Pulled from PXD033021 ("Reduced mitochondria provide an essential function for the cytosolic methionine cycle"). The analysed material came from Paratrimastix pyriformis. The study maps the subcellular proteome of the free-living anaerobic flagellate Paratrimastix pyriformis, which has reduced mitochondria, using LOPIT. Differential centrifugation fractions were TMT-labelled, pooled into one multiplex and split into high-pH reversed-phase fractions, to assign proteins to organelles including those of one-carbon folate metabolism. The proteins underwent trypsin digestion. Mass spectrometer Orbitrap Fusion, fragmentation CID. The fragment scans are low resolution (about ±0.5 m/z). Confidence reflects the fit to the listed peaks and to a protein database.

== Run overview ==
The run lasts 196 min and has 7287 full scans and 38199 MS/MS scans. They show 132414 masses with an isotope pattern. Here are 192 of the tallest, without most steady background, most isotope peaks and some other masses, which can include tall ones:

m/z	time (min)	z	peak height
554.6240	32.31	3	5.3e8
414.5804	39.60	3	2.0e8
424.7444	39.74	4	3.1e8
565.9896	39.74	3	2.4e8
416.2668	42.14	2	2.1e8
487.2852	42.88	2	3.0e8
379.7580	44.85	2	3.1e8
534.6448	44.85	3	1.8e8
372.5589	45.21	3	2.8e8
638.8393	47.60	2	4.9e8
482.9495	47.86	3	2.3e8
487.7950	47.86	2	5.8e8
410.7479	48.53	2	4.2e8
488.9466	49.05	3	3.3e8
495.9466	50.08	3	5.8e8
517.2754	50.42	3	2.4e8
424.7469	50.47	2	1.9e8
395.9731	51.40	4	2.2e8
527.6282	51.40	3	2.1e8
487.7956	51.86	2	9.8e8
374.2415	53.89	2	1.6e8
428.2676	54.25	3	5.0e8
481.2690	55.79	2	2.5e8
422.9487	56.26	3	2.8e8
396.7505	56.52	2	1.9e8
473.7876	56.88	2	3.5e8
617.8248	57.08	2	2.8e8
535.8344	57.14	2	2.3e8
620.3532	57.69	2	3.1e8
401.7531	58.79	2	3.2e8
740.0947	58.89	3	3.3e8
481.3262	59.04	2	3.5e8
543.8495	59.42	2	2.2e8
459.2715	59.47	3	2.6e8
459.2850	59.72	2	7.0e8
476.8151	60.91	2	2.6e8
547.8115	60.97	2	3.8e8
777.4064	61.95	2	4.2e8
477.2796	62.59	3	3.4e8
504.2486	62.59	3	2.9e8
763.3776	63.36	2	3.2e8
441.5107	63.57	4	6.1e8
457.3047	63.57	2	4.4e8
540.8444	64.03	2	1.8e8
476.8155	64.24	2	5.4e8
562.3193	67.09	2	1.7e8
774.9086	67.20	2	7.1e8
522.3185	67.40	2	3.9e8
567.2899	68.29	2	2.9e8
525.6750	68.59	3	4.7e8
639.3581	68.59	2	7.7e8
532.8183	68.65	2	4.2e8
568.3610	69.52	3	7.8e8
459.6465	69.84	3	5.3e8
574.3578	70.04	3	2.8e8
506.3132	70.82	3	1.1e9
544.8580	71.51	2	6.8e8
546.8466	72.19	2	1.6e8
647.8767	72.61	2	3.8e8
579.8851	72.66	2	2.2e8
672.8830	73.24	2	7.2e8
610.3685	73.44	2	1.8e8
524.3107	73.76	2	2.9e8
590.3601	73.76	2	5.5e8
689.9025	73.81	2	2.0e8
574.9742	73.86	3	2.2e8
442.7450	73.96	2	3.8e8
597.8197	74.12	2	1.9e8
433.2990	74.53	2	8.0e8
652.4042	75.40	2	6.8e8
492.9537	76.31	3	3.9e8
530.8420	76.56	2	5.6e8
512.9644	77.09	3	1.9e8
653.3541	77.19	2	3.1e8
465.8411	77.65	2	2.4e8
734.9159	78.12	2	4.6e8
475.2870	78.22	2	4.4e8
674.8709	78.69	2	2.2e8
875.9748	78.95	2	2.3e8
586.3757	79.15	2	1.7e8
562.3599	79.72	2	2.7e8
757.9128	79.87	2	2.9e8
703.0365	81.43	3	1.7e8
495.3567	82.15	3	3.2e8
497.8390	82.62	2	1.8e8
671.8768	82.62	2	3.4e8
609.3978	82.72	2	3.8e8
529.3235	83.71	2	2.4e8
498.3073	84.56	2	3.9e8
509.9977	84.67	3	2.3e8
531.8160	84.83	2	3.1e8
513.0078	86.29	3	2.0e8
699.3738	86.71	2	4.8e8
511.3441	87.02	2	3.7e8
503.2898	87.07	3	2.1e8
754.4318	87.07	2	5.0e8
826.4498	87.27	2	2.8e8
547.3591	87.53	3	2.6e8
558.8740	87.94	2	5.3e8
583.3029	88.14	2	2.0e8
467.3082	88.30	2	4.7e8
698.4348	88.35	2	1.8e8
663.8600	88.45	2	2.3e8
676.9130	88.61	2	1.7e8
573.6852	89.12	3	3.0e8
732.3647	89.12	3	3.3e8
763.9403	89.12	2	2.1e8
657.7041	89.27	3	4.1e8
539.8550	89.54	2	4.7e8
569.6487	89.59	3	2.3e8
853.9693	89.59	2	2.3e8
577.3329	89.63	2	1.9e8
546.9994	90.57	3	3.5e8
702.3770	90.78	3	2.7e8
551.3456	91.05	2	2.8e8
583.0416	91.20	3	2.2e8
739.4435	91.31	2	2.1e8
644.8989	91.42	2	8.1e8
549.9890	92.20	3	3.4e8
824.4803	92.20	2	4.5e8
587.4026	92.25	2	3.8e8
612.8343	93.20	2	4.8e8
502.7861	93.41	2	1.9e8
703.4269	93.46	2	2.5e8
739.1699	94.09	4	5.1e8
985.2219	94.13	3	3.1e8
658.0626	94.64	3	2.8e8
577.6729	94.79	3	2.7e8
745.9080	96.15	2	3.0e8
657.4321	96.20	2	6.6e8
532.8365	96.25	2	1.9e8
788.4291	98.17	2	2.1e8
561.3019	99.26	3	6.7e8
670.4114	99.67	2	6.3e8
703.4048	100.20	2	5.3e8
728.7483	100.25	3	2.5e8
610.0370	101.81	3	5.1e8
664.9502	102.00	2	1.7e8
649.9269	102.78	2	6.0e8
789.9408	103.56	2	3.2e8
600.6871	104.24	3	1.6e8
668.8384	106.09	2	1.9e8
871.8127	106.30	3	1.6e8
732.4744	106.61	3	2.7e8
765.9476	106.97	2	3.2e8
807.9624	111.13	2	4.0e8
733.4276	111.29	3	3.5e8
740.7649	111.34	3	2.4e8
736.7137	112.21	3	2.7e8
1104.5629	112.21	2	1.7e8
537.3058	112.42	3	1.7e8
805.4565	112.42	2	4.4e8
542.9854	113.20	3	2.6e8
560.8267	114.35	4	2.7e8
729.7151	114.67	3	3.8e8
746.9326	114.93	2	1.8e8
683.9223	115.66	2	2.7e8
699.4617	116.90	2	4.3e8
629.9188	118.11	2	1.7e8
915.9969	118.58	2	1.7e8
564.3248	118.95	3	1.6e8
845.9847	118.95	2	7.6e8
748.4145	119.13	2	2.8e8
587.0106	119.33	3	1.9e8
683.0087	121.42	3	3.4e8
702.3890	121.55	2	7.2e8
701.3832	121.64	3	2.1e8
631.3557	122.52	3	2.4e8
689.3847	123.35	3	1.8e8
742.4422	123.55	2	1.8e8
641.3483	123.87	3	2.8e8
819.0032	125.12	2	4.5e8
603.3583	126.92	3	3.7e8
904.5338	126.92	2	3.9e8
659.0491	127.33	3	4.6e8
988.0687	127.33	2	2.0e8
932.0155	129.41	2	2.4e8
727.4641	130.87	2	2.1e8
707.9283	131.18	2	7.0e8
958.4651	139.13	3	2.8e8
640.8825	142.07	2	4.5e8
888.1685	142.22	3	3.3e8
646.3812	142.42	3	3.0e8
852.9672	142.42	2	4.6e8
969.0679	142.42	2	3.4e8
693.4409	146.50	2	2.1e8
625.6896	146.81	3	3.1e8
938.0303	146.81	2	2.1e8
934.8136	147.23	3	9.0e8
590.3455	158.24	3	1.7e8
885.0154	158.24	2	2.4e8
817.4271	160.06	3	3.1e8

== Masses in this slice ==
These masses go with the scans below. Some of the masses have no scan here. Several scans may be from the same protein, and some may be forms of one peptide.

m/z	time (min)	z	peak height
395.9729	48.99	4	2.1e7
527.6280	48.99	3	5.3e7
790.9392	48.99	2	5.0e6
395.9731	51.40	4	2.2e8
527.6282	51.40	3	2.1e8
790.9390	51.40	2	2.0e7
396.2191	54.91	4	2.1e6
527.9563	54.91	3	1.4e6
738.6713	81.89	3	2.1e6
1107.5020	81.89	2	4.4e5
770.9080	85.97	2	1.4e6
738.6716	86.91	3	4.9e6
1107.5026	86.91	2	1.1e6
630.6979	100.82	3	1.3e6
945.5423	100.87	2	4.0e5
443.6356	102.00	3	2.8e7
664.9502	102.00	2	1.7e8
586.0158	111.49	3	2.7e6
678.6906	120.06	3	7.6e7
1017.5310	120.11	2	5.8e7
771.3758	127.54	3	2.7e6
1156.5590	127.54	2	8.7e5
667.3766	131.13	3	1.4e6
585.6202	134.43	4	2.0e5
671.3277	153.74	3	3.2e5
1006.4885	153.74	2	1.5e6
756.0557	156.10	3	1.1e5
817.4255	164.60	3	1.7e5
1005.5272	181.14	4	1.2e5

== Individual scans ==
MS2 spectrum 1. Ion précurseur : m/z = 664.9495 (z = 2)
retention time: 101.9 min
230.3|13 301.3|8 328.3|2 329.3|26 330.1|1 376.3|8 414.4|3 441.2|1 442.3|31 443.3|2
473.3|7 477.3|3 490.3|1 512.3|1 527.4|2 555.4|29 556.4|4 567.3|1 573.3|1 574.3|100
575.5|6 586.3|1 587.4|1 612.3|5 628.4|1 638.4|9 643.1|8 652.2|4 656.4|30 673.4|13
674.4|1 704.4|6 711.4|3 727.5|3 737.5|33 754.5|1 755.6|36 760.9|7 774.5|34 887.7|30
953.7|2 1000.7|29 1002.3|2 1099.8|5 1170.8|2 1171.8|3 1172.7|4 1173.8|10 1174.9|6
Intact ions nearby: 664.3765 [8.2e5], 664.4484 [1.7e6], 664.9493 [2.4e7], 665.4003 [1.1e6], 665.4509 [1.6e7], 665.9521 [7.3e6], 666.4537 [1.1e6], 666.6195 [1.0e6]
Match: (tmt)-VIITVPTK(tmt)
Confidence in the match: 99%
Source protein: Glyceraldehyde-3-phosphate dehydrogenase (GAPDH3, A0SNX1)
Peak identities: 574.3 = y3, 755.6 = b5, 774.5 = y5, 737.5 = b5-H2O, 442.3 = b2, 887.7 = y6, 555.4 = b3, 1000.7 = y7, 329.3 = b1, 673.4 = y4, 638.4 = b4-H2O, 376.3 = y1, 301.3 = a1, 575.5 = y3 13C, 414.4 = a2, 727.5 = a5, 477.3 = y2, 527.4 = a3, 443.3 = b2 13C, 953.7 = b7, 674.4 = y4 13C

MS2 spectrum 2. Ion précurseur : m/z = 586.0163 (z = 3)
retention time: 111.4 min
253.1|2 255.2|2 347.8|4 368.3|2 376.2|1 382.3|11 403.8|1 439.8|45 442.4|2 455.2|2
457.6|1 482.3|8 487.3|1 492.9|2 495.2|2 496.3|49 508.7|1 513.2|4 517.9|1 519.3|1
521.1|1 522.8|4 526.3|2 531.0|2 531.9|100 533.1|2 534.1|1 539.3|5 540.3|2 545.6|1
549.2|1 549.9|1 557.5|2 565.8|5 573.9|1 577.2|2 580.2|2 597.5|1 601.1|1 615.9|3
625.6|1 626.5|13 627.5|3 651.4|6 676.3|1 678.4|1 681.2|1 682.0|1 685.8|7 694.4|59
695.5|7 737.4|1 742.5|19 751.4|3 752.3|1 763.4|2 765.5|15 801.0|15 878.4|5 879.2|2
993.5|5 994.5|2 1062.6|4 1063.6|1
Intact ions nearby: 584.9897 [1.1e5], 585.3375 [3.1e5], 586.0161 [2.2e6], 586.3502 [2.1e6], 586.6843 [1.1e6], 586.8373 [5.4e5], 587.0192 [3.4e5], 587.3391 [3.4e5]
Match: (tmt)-IVAIHDLAPAASLVH
Confidence in the match: 99%
Source protein: Glyceraldehyde-3-phosphate dehydrogenase (GAPDH3, A0SNX1)
Peak identities: 531.9 = b8²⁺, 694.4 = y7, 496.3 = b7²⁺, 439.8 = y9²⁺ or b6²⁺, 742.5 = b13-H2O²⁺, 801.0 = b14²⁺, 765.5 = y8, 626.5 = b4, 382.3 = b5²⁺, 695.5 = y7 13C, 685.8 = b12-H2O²⁺, 651.4 = b11²⁺, 565.8 = y11²⁺, 993.5 = y10, 513.2 = b3, 1062.6 = b8, 522.8 = b8-H2O²⁺, 347.8 = y7²⁺, 751.4 = b13²⁺, 615.9 = b10²⁺, 627.5 = b4 13C, 495.2 = b3-H2O, 255.2 = y2, 526.3 = y5, 994.5 = y10 13C, 1063.6 = b8 13C

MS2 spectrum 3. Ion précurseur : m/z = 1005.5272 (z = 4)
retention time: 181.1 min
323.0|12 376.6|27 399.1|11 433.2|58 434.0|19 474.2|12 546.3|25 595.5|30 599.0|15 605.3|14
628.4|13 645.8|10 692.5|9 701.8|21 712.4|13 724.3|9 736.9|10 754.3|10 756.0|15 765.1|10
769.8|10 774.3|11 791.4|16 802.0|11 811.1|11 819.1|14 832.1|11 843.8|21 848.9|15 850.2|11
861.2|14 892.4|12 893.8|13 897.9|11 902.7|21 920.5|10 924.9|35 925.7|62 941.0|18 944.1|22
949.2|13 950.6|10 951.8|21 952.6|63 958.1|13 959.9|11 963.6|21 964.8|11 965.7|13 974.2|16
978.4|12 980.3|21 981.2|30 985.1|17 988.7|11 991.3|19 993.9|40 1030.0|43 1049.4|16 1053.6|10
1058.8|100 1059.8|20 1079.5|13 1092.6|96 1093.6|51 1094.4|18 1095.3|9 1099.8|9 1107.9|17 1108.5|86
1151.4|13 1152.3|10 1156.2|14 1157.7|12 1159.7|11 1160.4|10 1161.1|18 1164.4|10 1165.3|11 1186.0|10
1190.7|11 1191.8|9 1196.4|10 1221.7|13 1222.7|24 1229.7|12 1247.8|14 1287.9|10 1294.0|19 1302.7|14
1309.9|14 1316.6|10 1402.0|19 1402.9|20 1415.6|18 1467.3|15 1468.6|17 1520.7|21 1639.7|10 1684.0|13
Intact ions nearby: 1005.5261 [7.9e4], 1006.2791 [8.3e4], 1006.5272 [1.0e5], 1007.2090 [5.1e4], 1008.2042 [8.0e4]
Match: (tmt)-GILDYTAEPIVSSDIVGC(cam)QASSIFDGLSTM(ox)VIGK(tmt) isolated at M+1
Confidence in the match: 85%
Source protein: Glyceraldehyde-3-phosphate dehydrogenase (GAPDH3, A0SNX1)
Peak identities: 1058.8 = y18²⁺, 1092.6 = b8, 1108.5 = y19²⁺, 433.2 = y2, 1030.0 = y17²⁺, 546.3 = y3, 963.6 = b7, 1415.6 = y25²⁺, 791.4 = b5, 1302.7 = b10, 628.4 = b4 or y4-NH3, 892.4 = b6, 1160.4 = b20²⁺

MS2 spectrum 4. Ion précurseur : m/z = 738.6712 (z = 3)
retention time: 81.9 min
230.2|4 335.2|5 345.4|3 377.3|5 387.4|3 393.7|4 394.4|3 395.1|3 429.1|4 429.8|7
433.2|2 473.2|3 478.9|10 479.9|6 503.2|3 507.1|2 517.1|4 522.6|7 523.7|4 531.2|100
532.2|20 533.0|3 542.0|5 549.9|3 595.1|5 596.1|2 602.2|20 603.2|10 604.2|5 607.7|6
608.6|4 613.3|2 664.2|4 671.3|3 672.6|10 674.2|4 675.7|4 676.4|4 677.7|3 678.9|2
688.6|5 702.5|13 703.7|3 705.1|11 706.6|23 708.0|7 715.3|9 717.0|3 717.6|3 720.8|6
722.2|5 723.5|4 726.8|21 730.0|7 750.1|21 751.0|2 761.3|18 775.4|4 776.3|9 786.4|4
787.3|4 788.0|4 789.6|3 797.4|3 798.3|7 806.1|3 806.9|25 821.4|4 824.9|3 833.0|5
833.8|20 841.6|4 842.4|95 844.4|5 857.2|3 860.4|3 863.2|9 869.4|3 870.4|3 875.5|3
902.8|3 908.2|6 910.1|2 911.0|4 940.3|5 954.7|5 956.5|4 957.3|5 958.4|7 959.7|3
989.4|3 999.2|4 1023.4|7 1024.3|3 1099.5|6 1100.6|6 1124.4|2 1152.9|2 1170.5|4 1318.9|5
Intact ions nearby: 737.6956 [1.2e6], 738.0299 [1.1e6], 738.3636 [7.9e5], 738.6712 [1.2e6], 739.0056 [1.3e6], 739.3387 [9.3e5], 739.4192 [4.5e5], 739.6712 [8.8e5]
Match: (tmt)-C(cam)ISN(deam)ASC(cam)TTNC(cam)LAPVC(cam)R
Confidence in the match: 95%
Source protein: Glyceraldehyde-3-phosphate dehydrogenase (GAPDH3, A0SNX1)
Peak identities: 531.2 = y4, 842.4 = b13²⁺, 806.9 = b12²⁺, 750.1 = b11²⁺, 532.2 = y4 13C, 602.2 = y5, 833.8 = b13-H2O²⁺ or b13-NH3²⁺, 603.2 = y5 13C, 776.3 = b5, 715.3 = y6, 1023.4 = b7, 335.2 = y2, 989.4 = y8, 1024.3 = b7 13C, 503.2 = b2, 1124.4 = b8

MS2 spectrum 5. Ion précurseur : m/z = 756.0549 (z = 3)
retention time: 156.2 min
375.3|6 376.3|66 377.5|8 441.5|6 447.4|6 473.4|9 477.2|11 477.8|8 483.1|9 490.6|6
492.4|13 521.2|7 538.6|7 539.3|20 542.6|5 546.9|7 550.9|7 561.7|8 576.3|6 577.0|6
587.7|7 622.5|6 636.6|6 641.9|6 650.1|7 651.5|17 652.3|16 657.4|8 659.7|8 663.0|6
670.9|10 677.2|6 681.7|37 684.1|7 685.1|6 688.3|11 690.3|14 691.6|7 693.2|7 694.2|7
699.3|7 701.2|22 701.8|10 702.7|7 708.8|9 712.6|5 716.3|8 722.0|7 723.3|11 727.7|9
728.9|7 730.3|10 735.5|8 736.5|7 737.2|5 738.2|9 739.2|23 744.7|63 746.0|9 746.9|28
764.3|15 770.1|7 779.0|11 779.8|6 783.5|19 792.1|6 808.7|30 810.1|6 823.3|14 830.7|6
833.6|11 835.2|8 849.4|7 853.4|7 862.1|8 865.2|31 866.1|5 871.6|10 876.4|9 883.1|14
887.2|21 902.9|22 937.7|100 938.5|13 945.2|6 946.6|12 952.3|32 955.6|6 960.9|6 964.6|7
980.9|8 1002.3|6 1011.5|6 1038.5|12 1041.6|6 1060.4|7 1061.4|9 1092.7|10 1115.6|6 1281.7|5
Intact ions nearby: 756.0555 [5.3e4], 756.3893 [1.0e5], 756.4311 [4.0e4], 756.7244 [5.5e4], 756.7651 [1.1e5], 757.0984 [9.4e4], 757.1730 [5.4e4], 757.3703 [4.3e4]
Match: (tmt)-GILDYTAEPIVSSDIVGC(cam)Q
Confidence in the match: 75%
Source protein: Glyceraldehyde-3-phosphate dehydrogenase (GAPDH3, A0SNX1), if the peptide is right
Peak identities: 744.7 = b12²⁺, 952.3 = b16²⁺, 865.2 = y8, 902.9 = b15²⁺, 701.8 = b11²⁺, 1092.7 = b8, 980.9 = b17²⁺, 576.3 = y5, 866.1 = y8 13C

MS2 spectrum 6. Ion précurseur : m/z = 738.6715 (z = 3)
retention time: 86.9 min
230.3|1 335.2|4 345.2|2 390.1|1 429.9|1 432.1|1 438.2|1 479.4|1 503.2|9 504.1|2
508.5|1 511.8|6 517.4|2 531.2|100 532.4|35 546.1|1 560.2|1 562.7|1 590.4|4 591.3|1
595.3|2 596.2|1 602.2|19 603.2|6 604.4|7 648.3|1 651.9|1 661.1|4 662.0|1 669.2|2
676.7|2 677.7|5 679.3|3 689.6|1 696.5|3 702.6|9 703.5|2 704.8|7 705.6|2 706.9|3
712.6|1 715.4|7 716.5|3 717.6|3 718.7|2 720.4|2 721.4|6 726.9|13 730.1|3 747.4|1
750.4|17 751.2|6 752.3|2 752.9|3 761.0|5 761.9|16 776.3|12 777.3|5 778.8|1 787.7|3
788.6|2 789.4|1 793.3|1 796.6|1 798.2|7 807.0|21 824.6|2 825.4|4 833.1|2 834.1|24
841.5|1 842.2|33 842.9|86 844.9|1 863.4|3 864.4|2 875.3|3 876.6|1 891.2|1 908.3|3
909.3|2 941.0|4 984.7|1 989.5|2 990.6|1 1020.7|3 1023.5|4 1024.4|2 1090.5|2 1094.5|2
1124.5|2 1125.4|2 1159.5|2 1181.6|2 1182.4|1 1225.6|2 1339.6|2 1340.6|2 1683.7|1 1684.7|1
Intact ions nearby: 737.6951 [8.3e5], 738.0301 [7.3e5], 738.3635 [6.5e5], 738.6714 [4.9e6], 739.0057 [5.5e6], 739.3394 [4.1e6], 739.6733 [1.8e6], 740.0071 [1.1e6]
The same precursor as scan 4, but 5 min later. Recurring here: that scan's b11²⁺, b12²⁺, b13²⁺, y2, y4, y5, y6 and y8.
Match: (tmt)-C(cam)ISN(deam)ASC(cam)TTNC(cam)LAPVC(cam)R
Confidence in the match: 95%
Source protein: Glyceraldehyde-3-phosphate dehydrogenase (GAPDH3, A0SNX1)
Peak identities: 531.2 = y4, 532.4 = y4 13C, 842.2 = b13²⁺, 807.0 = b12²⁺, 602.2 = y5, 750.4 = b11²⁺, 776.3 = b5, 503.2 = b2, 715.4 = y6, 604.4 = b9-H2O²⁺, 603.2 = y5 13C, 777.3 = b5 13C, 335.2 = y2, 1023.5 = b7, 875.3 = y7, 716.5 = y6 13C, 863.4 = b6, 1090.5 = y9, 504.1 = b2 13C, 1339.6 = b10, 1024.4 = b7 13C, 1340.6 = b10 13C, 1124.5 = b8, 989.5 = y8, 864.4 = b6 13C, 1684.7 = b13 13C, 1683.7 = b13, 990.6 = y8 13C

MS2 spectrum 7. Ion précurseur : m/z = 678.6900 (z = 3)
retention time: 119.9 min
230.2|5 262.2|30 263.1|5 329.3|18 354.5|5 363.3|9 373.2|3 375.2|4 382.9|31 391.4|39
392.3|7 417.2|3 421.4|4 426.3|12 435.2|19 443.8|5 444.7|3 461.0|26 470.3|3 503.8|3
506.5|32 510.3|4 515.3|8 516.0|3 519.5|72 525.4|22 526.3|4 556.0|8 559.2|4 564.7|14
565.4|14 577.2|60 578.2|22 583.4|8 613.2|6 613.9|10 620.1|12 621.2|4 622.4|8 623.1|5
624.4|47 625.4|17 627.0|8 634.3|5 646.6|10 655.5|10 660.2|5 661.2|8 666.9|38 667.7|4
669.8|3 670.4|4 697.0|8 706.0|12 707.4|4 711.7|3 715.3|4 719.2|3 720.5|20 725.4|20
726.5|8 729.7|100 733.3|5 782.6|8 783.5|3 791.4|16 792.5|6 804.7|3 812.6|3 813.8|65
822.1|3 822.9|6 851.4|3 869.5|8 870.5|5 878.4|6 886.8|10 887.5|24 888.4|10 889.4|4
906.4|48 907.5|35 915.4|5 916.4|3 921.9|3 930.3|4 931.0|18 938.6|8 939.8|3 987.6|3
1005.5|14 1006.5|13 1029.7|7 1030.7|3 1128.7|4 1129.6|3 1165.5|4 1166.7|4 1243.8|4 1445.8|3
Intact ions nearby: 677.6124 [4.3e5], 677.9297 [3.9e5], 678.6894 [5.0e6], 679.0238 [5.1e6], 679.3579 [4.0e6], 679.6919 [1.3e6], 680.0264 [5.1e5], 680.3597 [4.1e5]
Match: (tmt)-VPVVTGSC(cam)VDLTWESR
Confidence in the match: 99%
Source protein: Glyceraldehyde-3-phosphate dehydrogenase (GAPDH3, A0SNX1)
Peak identities: 729.7 = b12²⁺, 813.8 = b13-H2O²⁺, 577.2 = y4, 906.4 = y7, 624.4 = b4, 391.4 = y3, 907.5 = y7 13C, 506.5 = b8-H2O²⁺, 262.2 = y2, 525.4 = b3, 578.2 = y4 13C, 720.5 = b12-H2O²⁺, 725.4 = b5, 329.3 = b1, 625.4 = b4 13C, 791.4 = y6, 564.7 = b9²⁺, 1005.5 = y8, 426.3 = b2, 706.0 = y12²⁺, 886.8 = b14²⁺, 655.5 = y11²⁺, 363.3 = b5²⁺, 782.6 = b6, 622.4 = b10²⁺, 583.4 = y9²⁺, 515.3 = b8²⁺, 661.2 = y5-NH3, 627.0 = y10²⁺, 869.5 = b7, 726.5 = b5 13C, 1029.7 = b8, 392.3 = y3 13C, 792.5 = y6 13C, 870.5 = b7 13C, 1243.8 = b10, 1165.5 = y9, 526.3 = b3 13C, 1128.7 = b9, 707.4 = b5-H2O, 1129.6 = b9 13C, 373.2 = y3-H2O, 783.5 = b6 13C, 1030.7 = b8 13C

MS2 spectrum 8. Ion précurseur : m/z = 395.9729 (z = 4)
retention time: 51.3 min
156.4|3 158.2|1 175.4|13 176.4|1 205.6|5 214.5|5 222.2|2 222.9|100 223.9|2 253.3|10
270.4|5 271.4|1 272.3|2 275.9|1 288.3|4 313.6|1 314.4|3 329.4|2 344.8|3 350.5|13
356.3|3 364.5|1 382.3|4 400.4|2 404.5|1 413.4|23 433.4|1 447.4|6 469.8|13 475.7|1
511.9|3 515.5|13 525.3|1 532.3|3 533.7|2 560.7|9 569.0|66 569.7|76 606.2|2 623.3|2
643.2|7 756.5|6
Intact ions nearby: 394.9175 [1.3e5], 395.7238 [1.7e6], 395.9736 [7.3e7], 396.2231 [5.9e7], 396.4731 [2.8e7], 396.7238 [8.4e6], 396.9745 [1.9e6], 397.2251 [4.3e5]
Match: (tmt)-VADQIHEDLRR
Confidence in the match: 99%
Source protein: Glyceraldehyde-3-phosphate dehydrogenase (GAPDH3, A0SNX1)
Peak identities: 222.9 = y3²⁺, 569.7 = b8²⁺, 413.4 = y6²⁺, 350.5 = y8-H2O³⁺, 175.4 = y1, 469.8 = y7²⁺ or b10³⁺, 515.5 = b3, 560.7 = b8-H2O²⁺, 447.4 = b6²⁺, 756.5 = b5, 382.3 = b2-H2O, 511.9 = b7²⁺, 344.8 = y5²⁺, 314.4 = y2-NH3

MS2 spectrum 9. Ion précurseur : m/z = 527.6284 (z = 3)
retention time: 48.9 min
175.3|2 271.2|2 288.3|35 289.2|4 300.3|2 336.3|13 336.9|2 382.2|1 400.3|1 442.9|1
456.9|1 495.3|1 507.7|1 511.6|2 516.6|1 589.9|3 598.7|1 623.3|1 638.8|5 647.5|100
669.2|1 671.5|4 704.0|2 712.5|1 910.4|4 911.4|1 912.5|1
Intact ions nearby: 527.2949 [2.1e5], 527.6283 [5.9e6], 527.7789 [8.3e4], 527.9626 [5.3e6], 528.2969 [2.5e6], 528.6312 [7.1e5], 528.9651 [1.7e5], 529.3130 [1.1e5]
Match: (tmt)-RVADQIHEDLR
Confidence in the match: 99%
Source protein: Glyceraldehyde-3-phosphate dehydrogenase (GAPDH3, A0SNX1)
Peak identities: 647.5 = b9²⁺, 288.3 = y2, 336.3 = b4²⁺, 671.5 = b4, 910.4 = y7, 911.4 = y7 13C

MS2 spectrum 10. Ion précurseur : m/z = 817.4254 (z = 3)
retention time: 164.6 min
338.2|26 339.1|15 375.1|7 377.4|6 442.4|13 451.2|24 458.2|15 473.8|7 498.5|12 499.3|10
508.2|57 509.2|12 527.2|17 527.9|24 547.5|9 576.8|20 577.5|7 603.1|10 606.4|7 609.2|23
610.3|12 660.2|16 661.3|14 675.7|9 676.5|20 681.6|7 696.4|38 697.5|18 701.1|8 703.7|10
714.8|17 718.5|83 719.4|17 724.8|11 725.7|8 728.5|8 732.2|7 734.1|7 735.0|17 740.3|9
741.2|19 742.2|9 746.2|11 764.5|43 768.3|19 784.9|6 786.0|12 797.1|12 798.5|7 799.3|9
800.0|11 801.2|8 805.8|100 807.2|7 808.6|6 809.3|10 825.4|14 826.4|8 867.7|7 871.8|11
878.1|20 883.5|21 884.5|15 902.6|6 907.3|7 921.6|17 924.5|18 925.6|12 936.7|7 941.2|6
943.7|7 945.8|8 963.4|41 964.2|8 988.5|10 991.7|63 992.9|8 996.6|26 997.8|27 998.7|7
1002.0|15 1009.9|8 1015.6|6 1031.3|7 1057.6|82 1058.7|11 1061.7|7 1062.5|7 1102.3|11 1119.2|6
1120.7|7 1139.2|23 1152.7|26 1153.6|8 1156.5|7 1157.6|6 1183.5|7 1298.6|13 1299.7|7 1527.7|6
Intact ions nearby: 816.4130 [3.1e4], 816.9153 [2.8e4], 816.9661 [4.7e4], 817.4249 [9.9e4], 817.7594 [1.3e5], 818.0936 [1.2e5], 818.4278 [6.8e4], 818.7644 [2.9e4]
Match: (tmt)-DLPWAALGVDC(cam)VVESTGIYR
Confidence in the match: 99%
Source protein: Glyceraldehyde-3-phosphate dehydrogenase (GAPDH3, A0SNX1)
Peak identities: 991.7 = b17-H2O²⁺, 508.2 = y4, 696.4 = y6, 338.2 = y2, 996.6 = b7, 1152.7 = b9, 451.2 = y3, 609.2 = y5, 883.5 = b6, 878.1 = b14²⁺, 697.5 = y6 13C, 924.5 = y8, 921.6 = b15²⁺, 458.2 = b2, 884.5 = b6 13C, 825.4 = y7, 1298.6 = y11, 509.2 = y4 13C, 610.3 = y5 13C, 925.6 = y8 13C, 1153.6 = b9 13C, 826.4 = y7 13C, 1299.7 = y11 13C, 1183.5 = y10

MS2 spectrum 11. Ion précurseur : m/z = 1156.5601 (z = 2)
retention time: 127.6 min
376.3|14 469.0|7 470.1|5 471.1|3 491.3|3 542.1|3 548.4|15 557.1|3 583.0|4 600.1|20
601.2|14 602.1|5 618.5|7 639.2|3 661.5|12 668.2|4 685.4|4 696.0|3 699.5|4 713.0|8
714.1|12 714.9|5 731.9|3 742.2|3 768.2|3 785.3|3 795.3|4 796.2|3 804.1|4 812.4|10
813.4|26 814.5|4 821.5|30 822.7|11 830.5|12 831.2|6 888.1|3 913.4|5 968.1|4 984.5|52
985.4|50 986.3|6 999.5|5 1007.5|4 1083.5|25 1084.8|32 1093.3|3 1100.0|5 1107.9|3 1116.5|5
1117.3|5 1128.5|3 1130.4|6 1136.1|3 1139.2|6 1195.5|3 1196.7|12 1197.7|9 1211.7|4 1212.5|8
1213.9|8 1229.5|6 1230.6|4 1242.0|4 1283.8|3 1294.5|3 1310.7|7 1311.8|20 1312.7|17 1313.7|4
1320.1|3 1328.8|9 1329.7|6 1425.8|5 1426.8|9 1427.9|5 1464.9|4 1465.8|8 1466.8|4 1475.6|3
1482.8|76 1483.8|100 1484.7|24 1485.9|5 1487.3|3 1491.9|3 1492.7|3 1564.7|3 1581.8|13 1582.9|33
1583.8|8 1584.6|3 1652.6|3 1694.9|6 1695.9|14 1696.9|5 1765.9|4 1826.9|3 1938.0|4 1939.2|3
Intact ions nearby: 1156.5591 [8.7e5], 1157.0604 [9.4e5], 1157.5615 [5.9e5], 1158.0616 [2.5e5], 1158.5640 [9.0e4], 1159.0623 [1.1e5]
Match: EADGNMLVGNDIVYC(cam)LGDK(tmt)
Confidence in the match: 99%
Source protein: Glyceraldehyde-3-phosphate dehydrogenase (GAPDH3, A0SNX1)
Peak identities: 1482.8 = y11, 984.5 = y6, 821.5 = y5, 813.4 = b8-NH3, 1083.5 = y7, 600.1 = b6-H2O, 1311.8 = y9, 1312.7 = y9 13C, 548.4 = y3, 376.3 = y1, 1581.8 = y12, 661.5 = y4, 1196.7 = y8, 830.5 = b8, 822.7 = y5 13C, 812.4 = b8-H2O, 1197.7 = y8 13C, 1328.8 = b13, 1212.5 = b12-NH3, 1465.8 = y11-NH3, 1310.7 = b13-H2O, 1694.9 = y13, 1229.5 = b12, 1329.7 = b13 13C, 1116.5 = b11, 1425.8 = y10, 1211.7 = b12-H2O, 1466.8 = y11-NH3 13C, 814.5 = b8-NH3 13C, 1464.9 = y11-H2O, 1230.6 = b12 13C, 491.3 = y2, 1564.7 = y12-NH3

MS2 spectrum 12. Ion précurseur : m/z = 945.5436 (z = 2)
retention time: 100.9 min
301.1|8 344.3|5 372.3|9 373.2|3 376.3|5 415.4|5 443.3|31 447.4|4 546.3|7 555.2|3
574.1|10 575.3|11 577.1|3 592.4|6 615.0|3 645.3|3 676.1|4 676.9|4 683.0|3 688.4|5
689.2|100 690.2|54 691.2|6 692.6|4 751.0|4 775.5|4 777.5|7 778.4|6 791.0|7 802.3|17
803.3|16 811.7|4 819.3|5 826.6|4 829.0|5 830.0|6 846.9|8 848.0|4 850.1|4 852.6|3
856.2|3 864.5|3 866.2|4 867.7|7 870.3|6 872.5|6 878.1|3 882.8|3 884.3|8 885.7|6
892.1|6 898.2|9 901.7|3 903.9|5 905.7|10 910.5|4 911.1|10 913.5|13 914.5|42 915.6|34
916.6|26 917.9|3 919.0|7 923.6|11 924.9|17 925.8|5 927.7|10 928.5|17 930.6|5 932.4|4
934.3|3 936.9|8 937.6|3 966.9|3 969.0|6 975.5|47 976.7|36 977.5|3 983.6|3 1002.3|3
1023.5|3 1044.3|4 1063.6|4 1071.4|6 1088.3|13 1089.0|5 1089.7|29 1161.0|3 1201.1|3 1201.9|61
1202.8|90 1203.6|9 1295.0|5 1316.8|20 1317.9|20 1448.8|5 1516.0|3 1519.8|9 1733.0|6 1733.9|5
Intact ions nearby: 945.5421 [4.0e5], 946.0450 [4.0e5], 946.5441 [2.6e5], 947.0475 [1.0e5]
Match: (tmt)-AAAMN(deam)IIPTTTGAAK(tmt)
Confidence in the match: 98%
Source protein: Glyceraldehyde-3-phosphate dehydrogenase (GAPDH3, A0SNX1)
Peak identities: 689.2 = b5, 1201.9 = y10, 690.2 = b5 13C, 975.5 = y8, 976.7 = y8 13C, 443.3 = b3, 1317.9 = y11 13C, 1316.8 = y11, 802.3 = b6, 1088.3 = y9, 575.3 = y4, 574.1 = b4, 372.3 = b2, 301.1 = b1, 546.3 = a4, 777.5 = y6, 376.3 = y1, 344.3 = a2, 447.4 = y2, 373.2 = b2 13C

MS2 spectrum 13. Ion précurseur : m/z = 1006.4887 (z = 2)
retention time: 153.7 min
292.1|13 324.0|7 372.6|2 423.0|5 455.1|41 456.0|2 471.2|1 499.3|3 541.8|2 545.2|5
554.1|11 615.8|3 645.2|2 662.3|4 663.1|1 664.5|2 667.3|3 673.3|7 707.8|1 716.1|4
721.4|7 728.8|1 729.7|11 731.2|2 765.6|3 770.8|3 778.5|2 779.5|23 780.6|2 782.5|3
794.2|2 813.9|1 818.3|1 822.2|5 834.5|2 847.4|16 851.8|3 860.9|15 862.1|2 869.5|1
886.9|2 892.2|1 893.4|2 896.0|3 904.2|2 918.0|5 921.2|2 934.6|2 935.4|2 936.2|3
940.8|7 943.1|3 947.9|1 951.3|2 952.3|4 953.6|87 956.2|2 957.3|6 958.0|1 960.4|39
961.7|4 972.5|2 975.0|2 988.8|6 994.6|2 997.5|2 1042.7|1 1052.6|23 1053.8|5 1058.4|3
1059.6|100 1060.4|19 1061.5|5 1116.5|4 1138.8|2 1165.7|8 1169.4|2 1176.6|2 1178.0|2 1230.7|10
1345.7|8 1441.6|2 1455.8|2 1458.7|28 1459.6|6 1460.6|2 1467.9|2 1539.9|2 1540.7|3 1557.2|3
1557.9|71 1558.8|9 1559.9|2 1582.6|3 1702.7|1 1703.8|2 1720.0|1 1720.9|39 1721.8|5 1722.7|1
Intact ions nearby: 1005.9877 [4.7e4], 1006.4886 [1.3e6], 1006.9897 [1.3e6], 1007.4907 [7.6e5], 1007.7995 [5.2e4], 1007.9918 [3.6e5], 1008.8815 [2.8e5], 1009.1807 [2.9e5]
Match: (tmt)-EADGNMLVGNDIVYC(cam)L
Confidence in the match: 99%
Source protein: Glyceraldehyde-3-phosphate dehydrogenase (GAPDH3, A0SNX1)
Peak identities: 1059.6 = b8, 953.6 = y8, 1557.9 = b13, 455.1 = y3, 1720.9 = b14, 960.4 = b7, 1458.7 = b12, 1052.6 = y9, 847.4 = b6, 292.1 = y2, 554.1 = y4, 1230.7 = b10, 1558.8 = b13 13C, 1165.7 = y10, 1345.7 = b11, 1459.6 = b12 13C, 545.2 = b3, 1721.8 = b14 13C, 1116.5 = b9, 1540.7 = b13-NH3, 667.3 = y5, 782.5 = y6, 1467.9 = y13, 1539.9 = b13-H2O, 456.0 = y3 13C

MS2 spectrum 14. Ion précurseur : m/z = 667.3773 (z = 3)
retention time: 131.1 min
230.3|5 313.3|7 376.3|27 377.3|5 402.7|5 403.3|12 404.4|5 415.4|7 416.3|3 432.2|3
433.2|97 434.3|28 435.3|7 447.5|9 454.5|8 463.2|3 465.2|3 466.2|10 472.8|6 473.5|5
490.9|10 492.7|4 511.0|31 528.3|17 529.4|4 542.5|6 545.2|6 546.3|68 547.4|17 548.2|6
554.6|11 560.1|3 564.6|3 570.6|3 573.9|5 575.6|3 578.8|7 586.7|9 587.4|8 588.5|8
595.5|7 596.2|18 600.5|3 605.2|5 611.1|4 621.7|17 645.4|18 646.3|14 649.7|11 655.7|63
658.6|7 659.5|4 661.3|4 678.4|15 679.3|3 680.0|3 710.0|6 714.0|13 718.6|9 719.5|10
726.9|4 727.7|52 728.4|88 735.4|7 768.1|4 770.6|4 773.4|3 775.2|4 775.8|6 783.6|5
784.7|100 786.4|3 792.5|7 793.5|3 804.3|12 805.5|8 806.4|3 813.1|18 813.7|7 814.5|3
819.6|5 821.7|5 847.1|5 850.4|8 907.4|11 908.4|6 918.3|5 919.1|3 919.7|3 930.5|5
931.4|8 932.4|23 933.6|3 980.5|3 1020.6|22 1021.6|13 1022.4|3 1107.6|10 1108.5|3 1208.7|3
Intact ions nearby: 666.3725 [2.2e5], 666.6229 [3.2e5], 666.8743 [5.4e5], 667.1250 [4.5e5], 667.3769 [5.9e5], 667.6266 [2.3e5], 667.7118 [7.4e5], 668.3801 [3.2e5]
Match: (tmt)-ASSIFDGLSTM(ox)VIGK(tmt)
Confidence in the match: 99%
Source protein: Glyceraldehyde-3-phosphate dehydrogenase (GAPDH3, A0SNX1)
Peak identities: 784.7 = b13²⁺, 433.2 = y2, 546.3 = y3, 727.7 = b12²⁺, 511.0 = b8²⁺, 434.3 = y2 13C, 376.3 = y1, 1020.6 = b8, 813.1 = b14²⁺, 645.4 = y4, 528.3 = y3-H2O, 678.4 = b11²⁺, 1021.6 = b8 13C, 554.6 = b9²⁺, 907.4 = b7, 1107.6 = b9, 490.9 = y7²⁺, 447.5 = y6²⁺, 454.5 = b7²⁺, 735.4 = b5, 792.5 = y5, 908.4 = b7 13C, 377.3 = y1 13C, 1108.5 = b9 13C, 793.5 = y5 13C, 980.5 = y7, 1208.7 = b10

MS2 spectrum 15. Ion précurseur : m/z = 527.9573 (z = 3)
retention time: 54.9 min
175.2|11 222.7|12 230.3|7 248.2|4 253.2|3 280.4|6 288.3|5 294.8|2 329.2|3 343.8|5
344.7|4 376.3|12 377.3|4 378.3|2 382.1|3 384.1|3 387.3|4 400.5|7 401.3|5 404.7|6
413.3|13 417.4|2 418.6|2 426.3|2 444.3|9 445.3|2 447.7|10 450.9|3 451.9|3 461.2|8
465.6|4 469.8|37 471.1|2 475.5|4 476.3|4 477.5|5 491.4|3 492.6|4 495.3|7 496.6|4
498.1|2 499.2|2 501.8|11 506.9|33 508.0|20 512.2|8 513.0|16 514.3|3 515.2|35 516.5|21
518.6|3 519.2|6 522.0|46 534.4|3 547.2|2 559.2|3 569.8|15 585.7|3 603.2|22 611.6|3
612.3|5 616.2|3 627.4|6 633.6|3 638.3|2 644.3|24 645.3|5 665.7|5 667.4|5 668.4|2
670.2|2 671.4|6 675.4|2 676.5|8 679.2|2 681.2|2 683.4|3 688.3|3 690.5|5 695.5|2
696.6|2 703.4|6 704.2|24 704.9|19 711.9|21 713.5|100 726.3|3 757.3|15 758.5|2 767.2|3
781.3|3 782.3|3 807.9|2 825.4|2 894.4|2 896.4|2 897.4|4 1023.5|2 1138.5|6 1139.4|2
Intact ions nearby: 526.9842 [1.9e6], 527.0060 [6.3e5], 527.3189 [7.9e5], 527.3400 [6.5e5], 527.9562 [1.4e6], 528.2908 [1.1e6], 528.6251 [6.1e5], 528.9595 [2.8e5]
Compared with scan 8, the neutral mass is about 0.99 Da heavier. Recurring here: that scan's b3, b6²⁺, b7²⁺, b8²⁺, y1, y3²⁺ and y6²⁺.
Match: (tmt)-VADQ(deam)IHEDLRR
Confidence in the match: 99%
Source protein: Glyceraldehyde-3-phosphate dehydrogenase (GAPDH3, A0SNX1)
Peak identities: 522.0 = p-H2O³⁺, 469.8 = y7²⁺, 515.2 = b3, 704.2 = b10²⁺, 644.3 = b4, 569.8 = b8²⁺, 757.3 = b5, 413.3 = y6²⁺, 222.7 = y3²⁺, 175.2 = y1, 447.7 = b6²⁺, 444.3 = y3, 512.2 = b7²⁺, 1138.5 = b8, 645.3 = b4 13C, 559.2 = y4, 688.3 = y5, 329.2 = b1, 445.3 = y3 13C, 758.5 = b5 13C, 894.4 = b6, 1023.5 = b7, 825.4 = y6, 1139.4 = b8 13C

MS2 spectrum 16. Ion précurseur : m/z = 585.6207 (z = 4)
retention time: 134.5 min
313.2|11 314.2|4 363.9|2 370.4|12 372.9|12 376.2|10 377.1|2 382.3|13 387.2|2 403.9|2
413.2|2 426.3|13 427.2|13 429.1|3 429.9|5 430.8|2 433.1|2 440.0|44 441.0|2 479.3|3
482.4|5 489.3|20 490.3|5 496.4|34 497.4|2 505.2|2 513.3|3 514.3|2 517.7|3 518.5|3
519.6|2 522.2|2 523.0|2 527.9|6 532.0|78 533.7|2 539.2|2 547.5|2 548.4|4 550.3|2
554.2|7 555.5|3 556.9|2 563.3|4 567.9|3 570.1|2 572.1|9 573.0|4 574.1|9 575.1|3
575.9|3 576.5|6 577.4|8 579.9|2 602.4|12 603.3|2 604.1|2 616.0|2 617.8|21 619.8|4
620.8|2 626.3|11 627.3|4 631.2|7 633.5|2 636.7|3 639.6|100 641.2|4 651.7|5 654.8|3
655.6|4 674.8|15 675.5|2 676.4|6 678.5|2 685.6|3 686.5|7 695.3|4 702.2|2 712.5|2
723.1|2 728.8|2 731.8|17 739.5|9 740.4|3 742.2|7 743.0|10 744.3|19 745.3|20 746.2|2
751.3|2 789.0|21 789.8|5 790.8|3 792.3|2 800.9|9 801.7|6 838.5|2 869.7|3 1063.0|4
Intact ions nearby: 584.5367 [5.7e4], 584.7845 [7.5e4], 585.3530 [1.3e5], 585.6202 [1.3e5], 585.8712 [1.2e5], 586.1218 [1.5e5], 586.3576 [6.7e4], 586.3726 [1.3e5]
Against scan 2, the neutral mass is about 583.43 Da heavier. Shared peaks include scan 2's b3, b4, b5²⁺, b7²⁺, b8²⁺ and b14²⁺. Shifted by that mass, divided by the ion's charge: that scan's y2 to 838.5 (y5 here), y7²⁺ to 639.6 (y10²⁺ here).
Match: (tmt)-IVAIHDLAPAASLVHLLK(tmt)
Confidence in the match: 99%
Source protein: Glyceraldehyde-3-phosphate dehydrogenase (GAPDH3, A0SNX1)
Peak identities: 639.6 = y10²⁺, 532.0 = b8²⁺, 440.0 = b6²⁺, 496.4 = b7²⁺, 617.8 = b16³⁺, 789.0 = y13²⁺, 489.3 = y2, 731.8 = y12²⁺, 674.8 = y11²⁺, 382.3 = b5²⁺, 602.4 = y3, 370.4 = y4²⁺, 626.3 = b4, 376.2 = y1, 739.5 = y4, 800.9 = b14²⁺, 490.3 = y2 13C, 627.3 = b4 13C, 513.3 = b3, 740.4 = y4 13C, 603.3 = y3 13C, 838.5 = y5, 377.1 = y1 13C

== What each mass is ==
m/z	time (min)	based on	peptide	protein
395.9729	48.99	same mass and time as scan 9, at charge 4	(tmt)-RVADQIHEDLR	GAPDH3
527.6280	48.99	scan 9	(tmt)-RVADQIHEDLR	GAPDH3
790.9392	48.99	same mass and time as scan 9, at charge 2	(tmt)-RVADQIHEDLR	GAPDH3
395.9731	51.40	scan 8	(tmt)-VADQIHEDLRR	GAPDH3
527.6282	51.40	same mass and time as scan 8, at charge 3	(tmt)-VADQIHEDLRR	GAPDH3
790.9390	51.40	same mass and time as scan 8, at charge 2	(tmt)-VADQIHEDLRR	GAPDH3
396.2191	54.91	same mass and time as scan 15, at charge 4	(tmt)-VADQ(deam)IHEDLRR	GAPDH3
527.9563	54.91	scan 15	(tmt)-VADQ(deam)IHEDLRR	GAPDH3
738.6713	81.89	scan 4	(tmt)-C(cam)ISN(deam)ASC(cam)TTNC(cam)LAPVC(cam)R	GAPDH3
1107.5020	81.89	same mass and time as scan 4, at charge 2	(tmt)-C(cam)ISN(deam)ASC(cam)TTNC(cam)LAPVC(cam)R	GAPDH3
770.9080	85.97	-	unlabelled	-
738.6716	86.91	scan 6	(tmt)-C(cam)ISN(deam)ASC(cam)TTNC(cam)LAPVC(cam)R	GAPDH3
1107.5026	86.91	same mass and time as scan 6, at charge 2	(tmt)-C(cam)ISN(deam)ASC(cam)TTNC(cam)LAPVC(cam)R	GAPDH3
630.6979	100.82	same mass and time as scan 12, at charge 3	(tmt)-AAAMN(deam)IIPTTTGAAK(tmt)	GAPDH3
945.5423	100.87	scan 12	(tmt)-AAAMN(deam)IIPTTTGAAK(tmt)	GAPDH3
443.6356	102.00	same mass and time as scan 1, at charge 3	(tmt)-VIITVPTK(tmt)	GAPDH3
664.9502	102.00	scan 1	(tmt)-VIITVPTK(tmt)	GAPDH3
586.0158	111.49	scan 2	(tmt)-IVAIHDLAPAASLVH	GAPDH3
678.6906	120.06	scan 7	(tmt)-VPVVTGSC(cam)VDLTWESR	GAPDH3
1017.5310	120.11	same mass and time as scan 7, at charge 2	(tmt)-VPVVTGSC(cam)VDLTWESR	GAPDH3
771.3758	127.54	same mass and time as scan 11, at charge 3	EADGNMLVGNDIVYC(cam)LGDK(tmt)	GAPDH3
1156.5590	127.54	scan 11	EADGNMLVGNDIVYC(cam)LGDK(tmt)	GAPDH3
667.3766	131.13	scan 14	(tmt)-ASSIFDGLSTM(ox)VIGK(tmt)	GAPDH3
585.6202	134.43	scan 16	(tmt)-IVAIHDLAPAASLVHLLK(tmt)	GAPDH3
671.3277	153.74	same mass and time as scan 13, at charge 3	(tmt)-EADGNMLVGNDIVYC(cam)L	GAPDH3
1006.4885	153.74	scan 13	(tmt)-EADGNMLVGNDIVYC(cam)L	GAPDH3
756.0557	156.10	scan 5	(tmt)-GILDYTAEPIVSSDIVGC(cam)Q (uncertain)	GAPDH3, if the peptide is right
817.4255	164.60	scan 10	(tmt)-DLPWAALGVDC(cam)VVESTGIYR	GAPDH3
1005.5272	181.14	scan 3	(tmt)-GILDYTAEPIVSSDIVGC(cam)QASSIFDGLSTM(ox)VIGK(tmt) isolated at M+1	GAPDH3

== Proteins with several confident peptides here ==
- Scans 1, 2, 3, 4, 6, 7, 8, 9, 10, 11, 12, 13, 14, 15 and 16: 13 peptides of Glyceraldehyde-3-phosphate dehydrogenase (GAPDH3, A0SNX1). These scans cover residues 36-53, 69-87, 92-111, 132-139, 161-177, 201-212, 215-229, 249-264 and 286-319 of its 351 residues. Scan 5 may belong here too.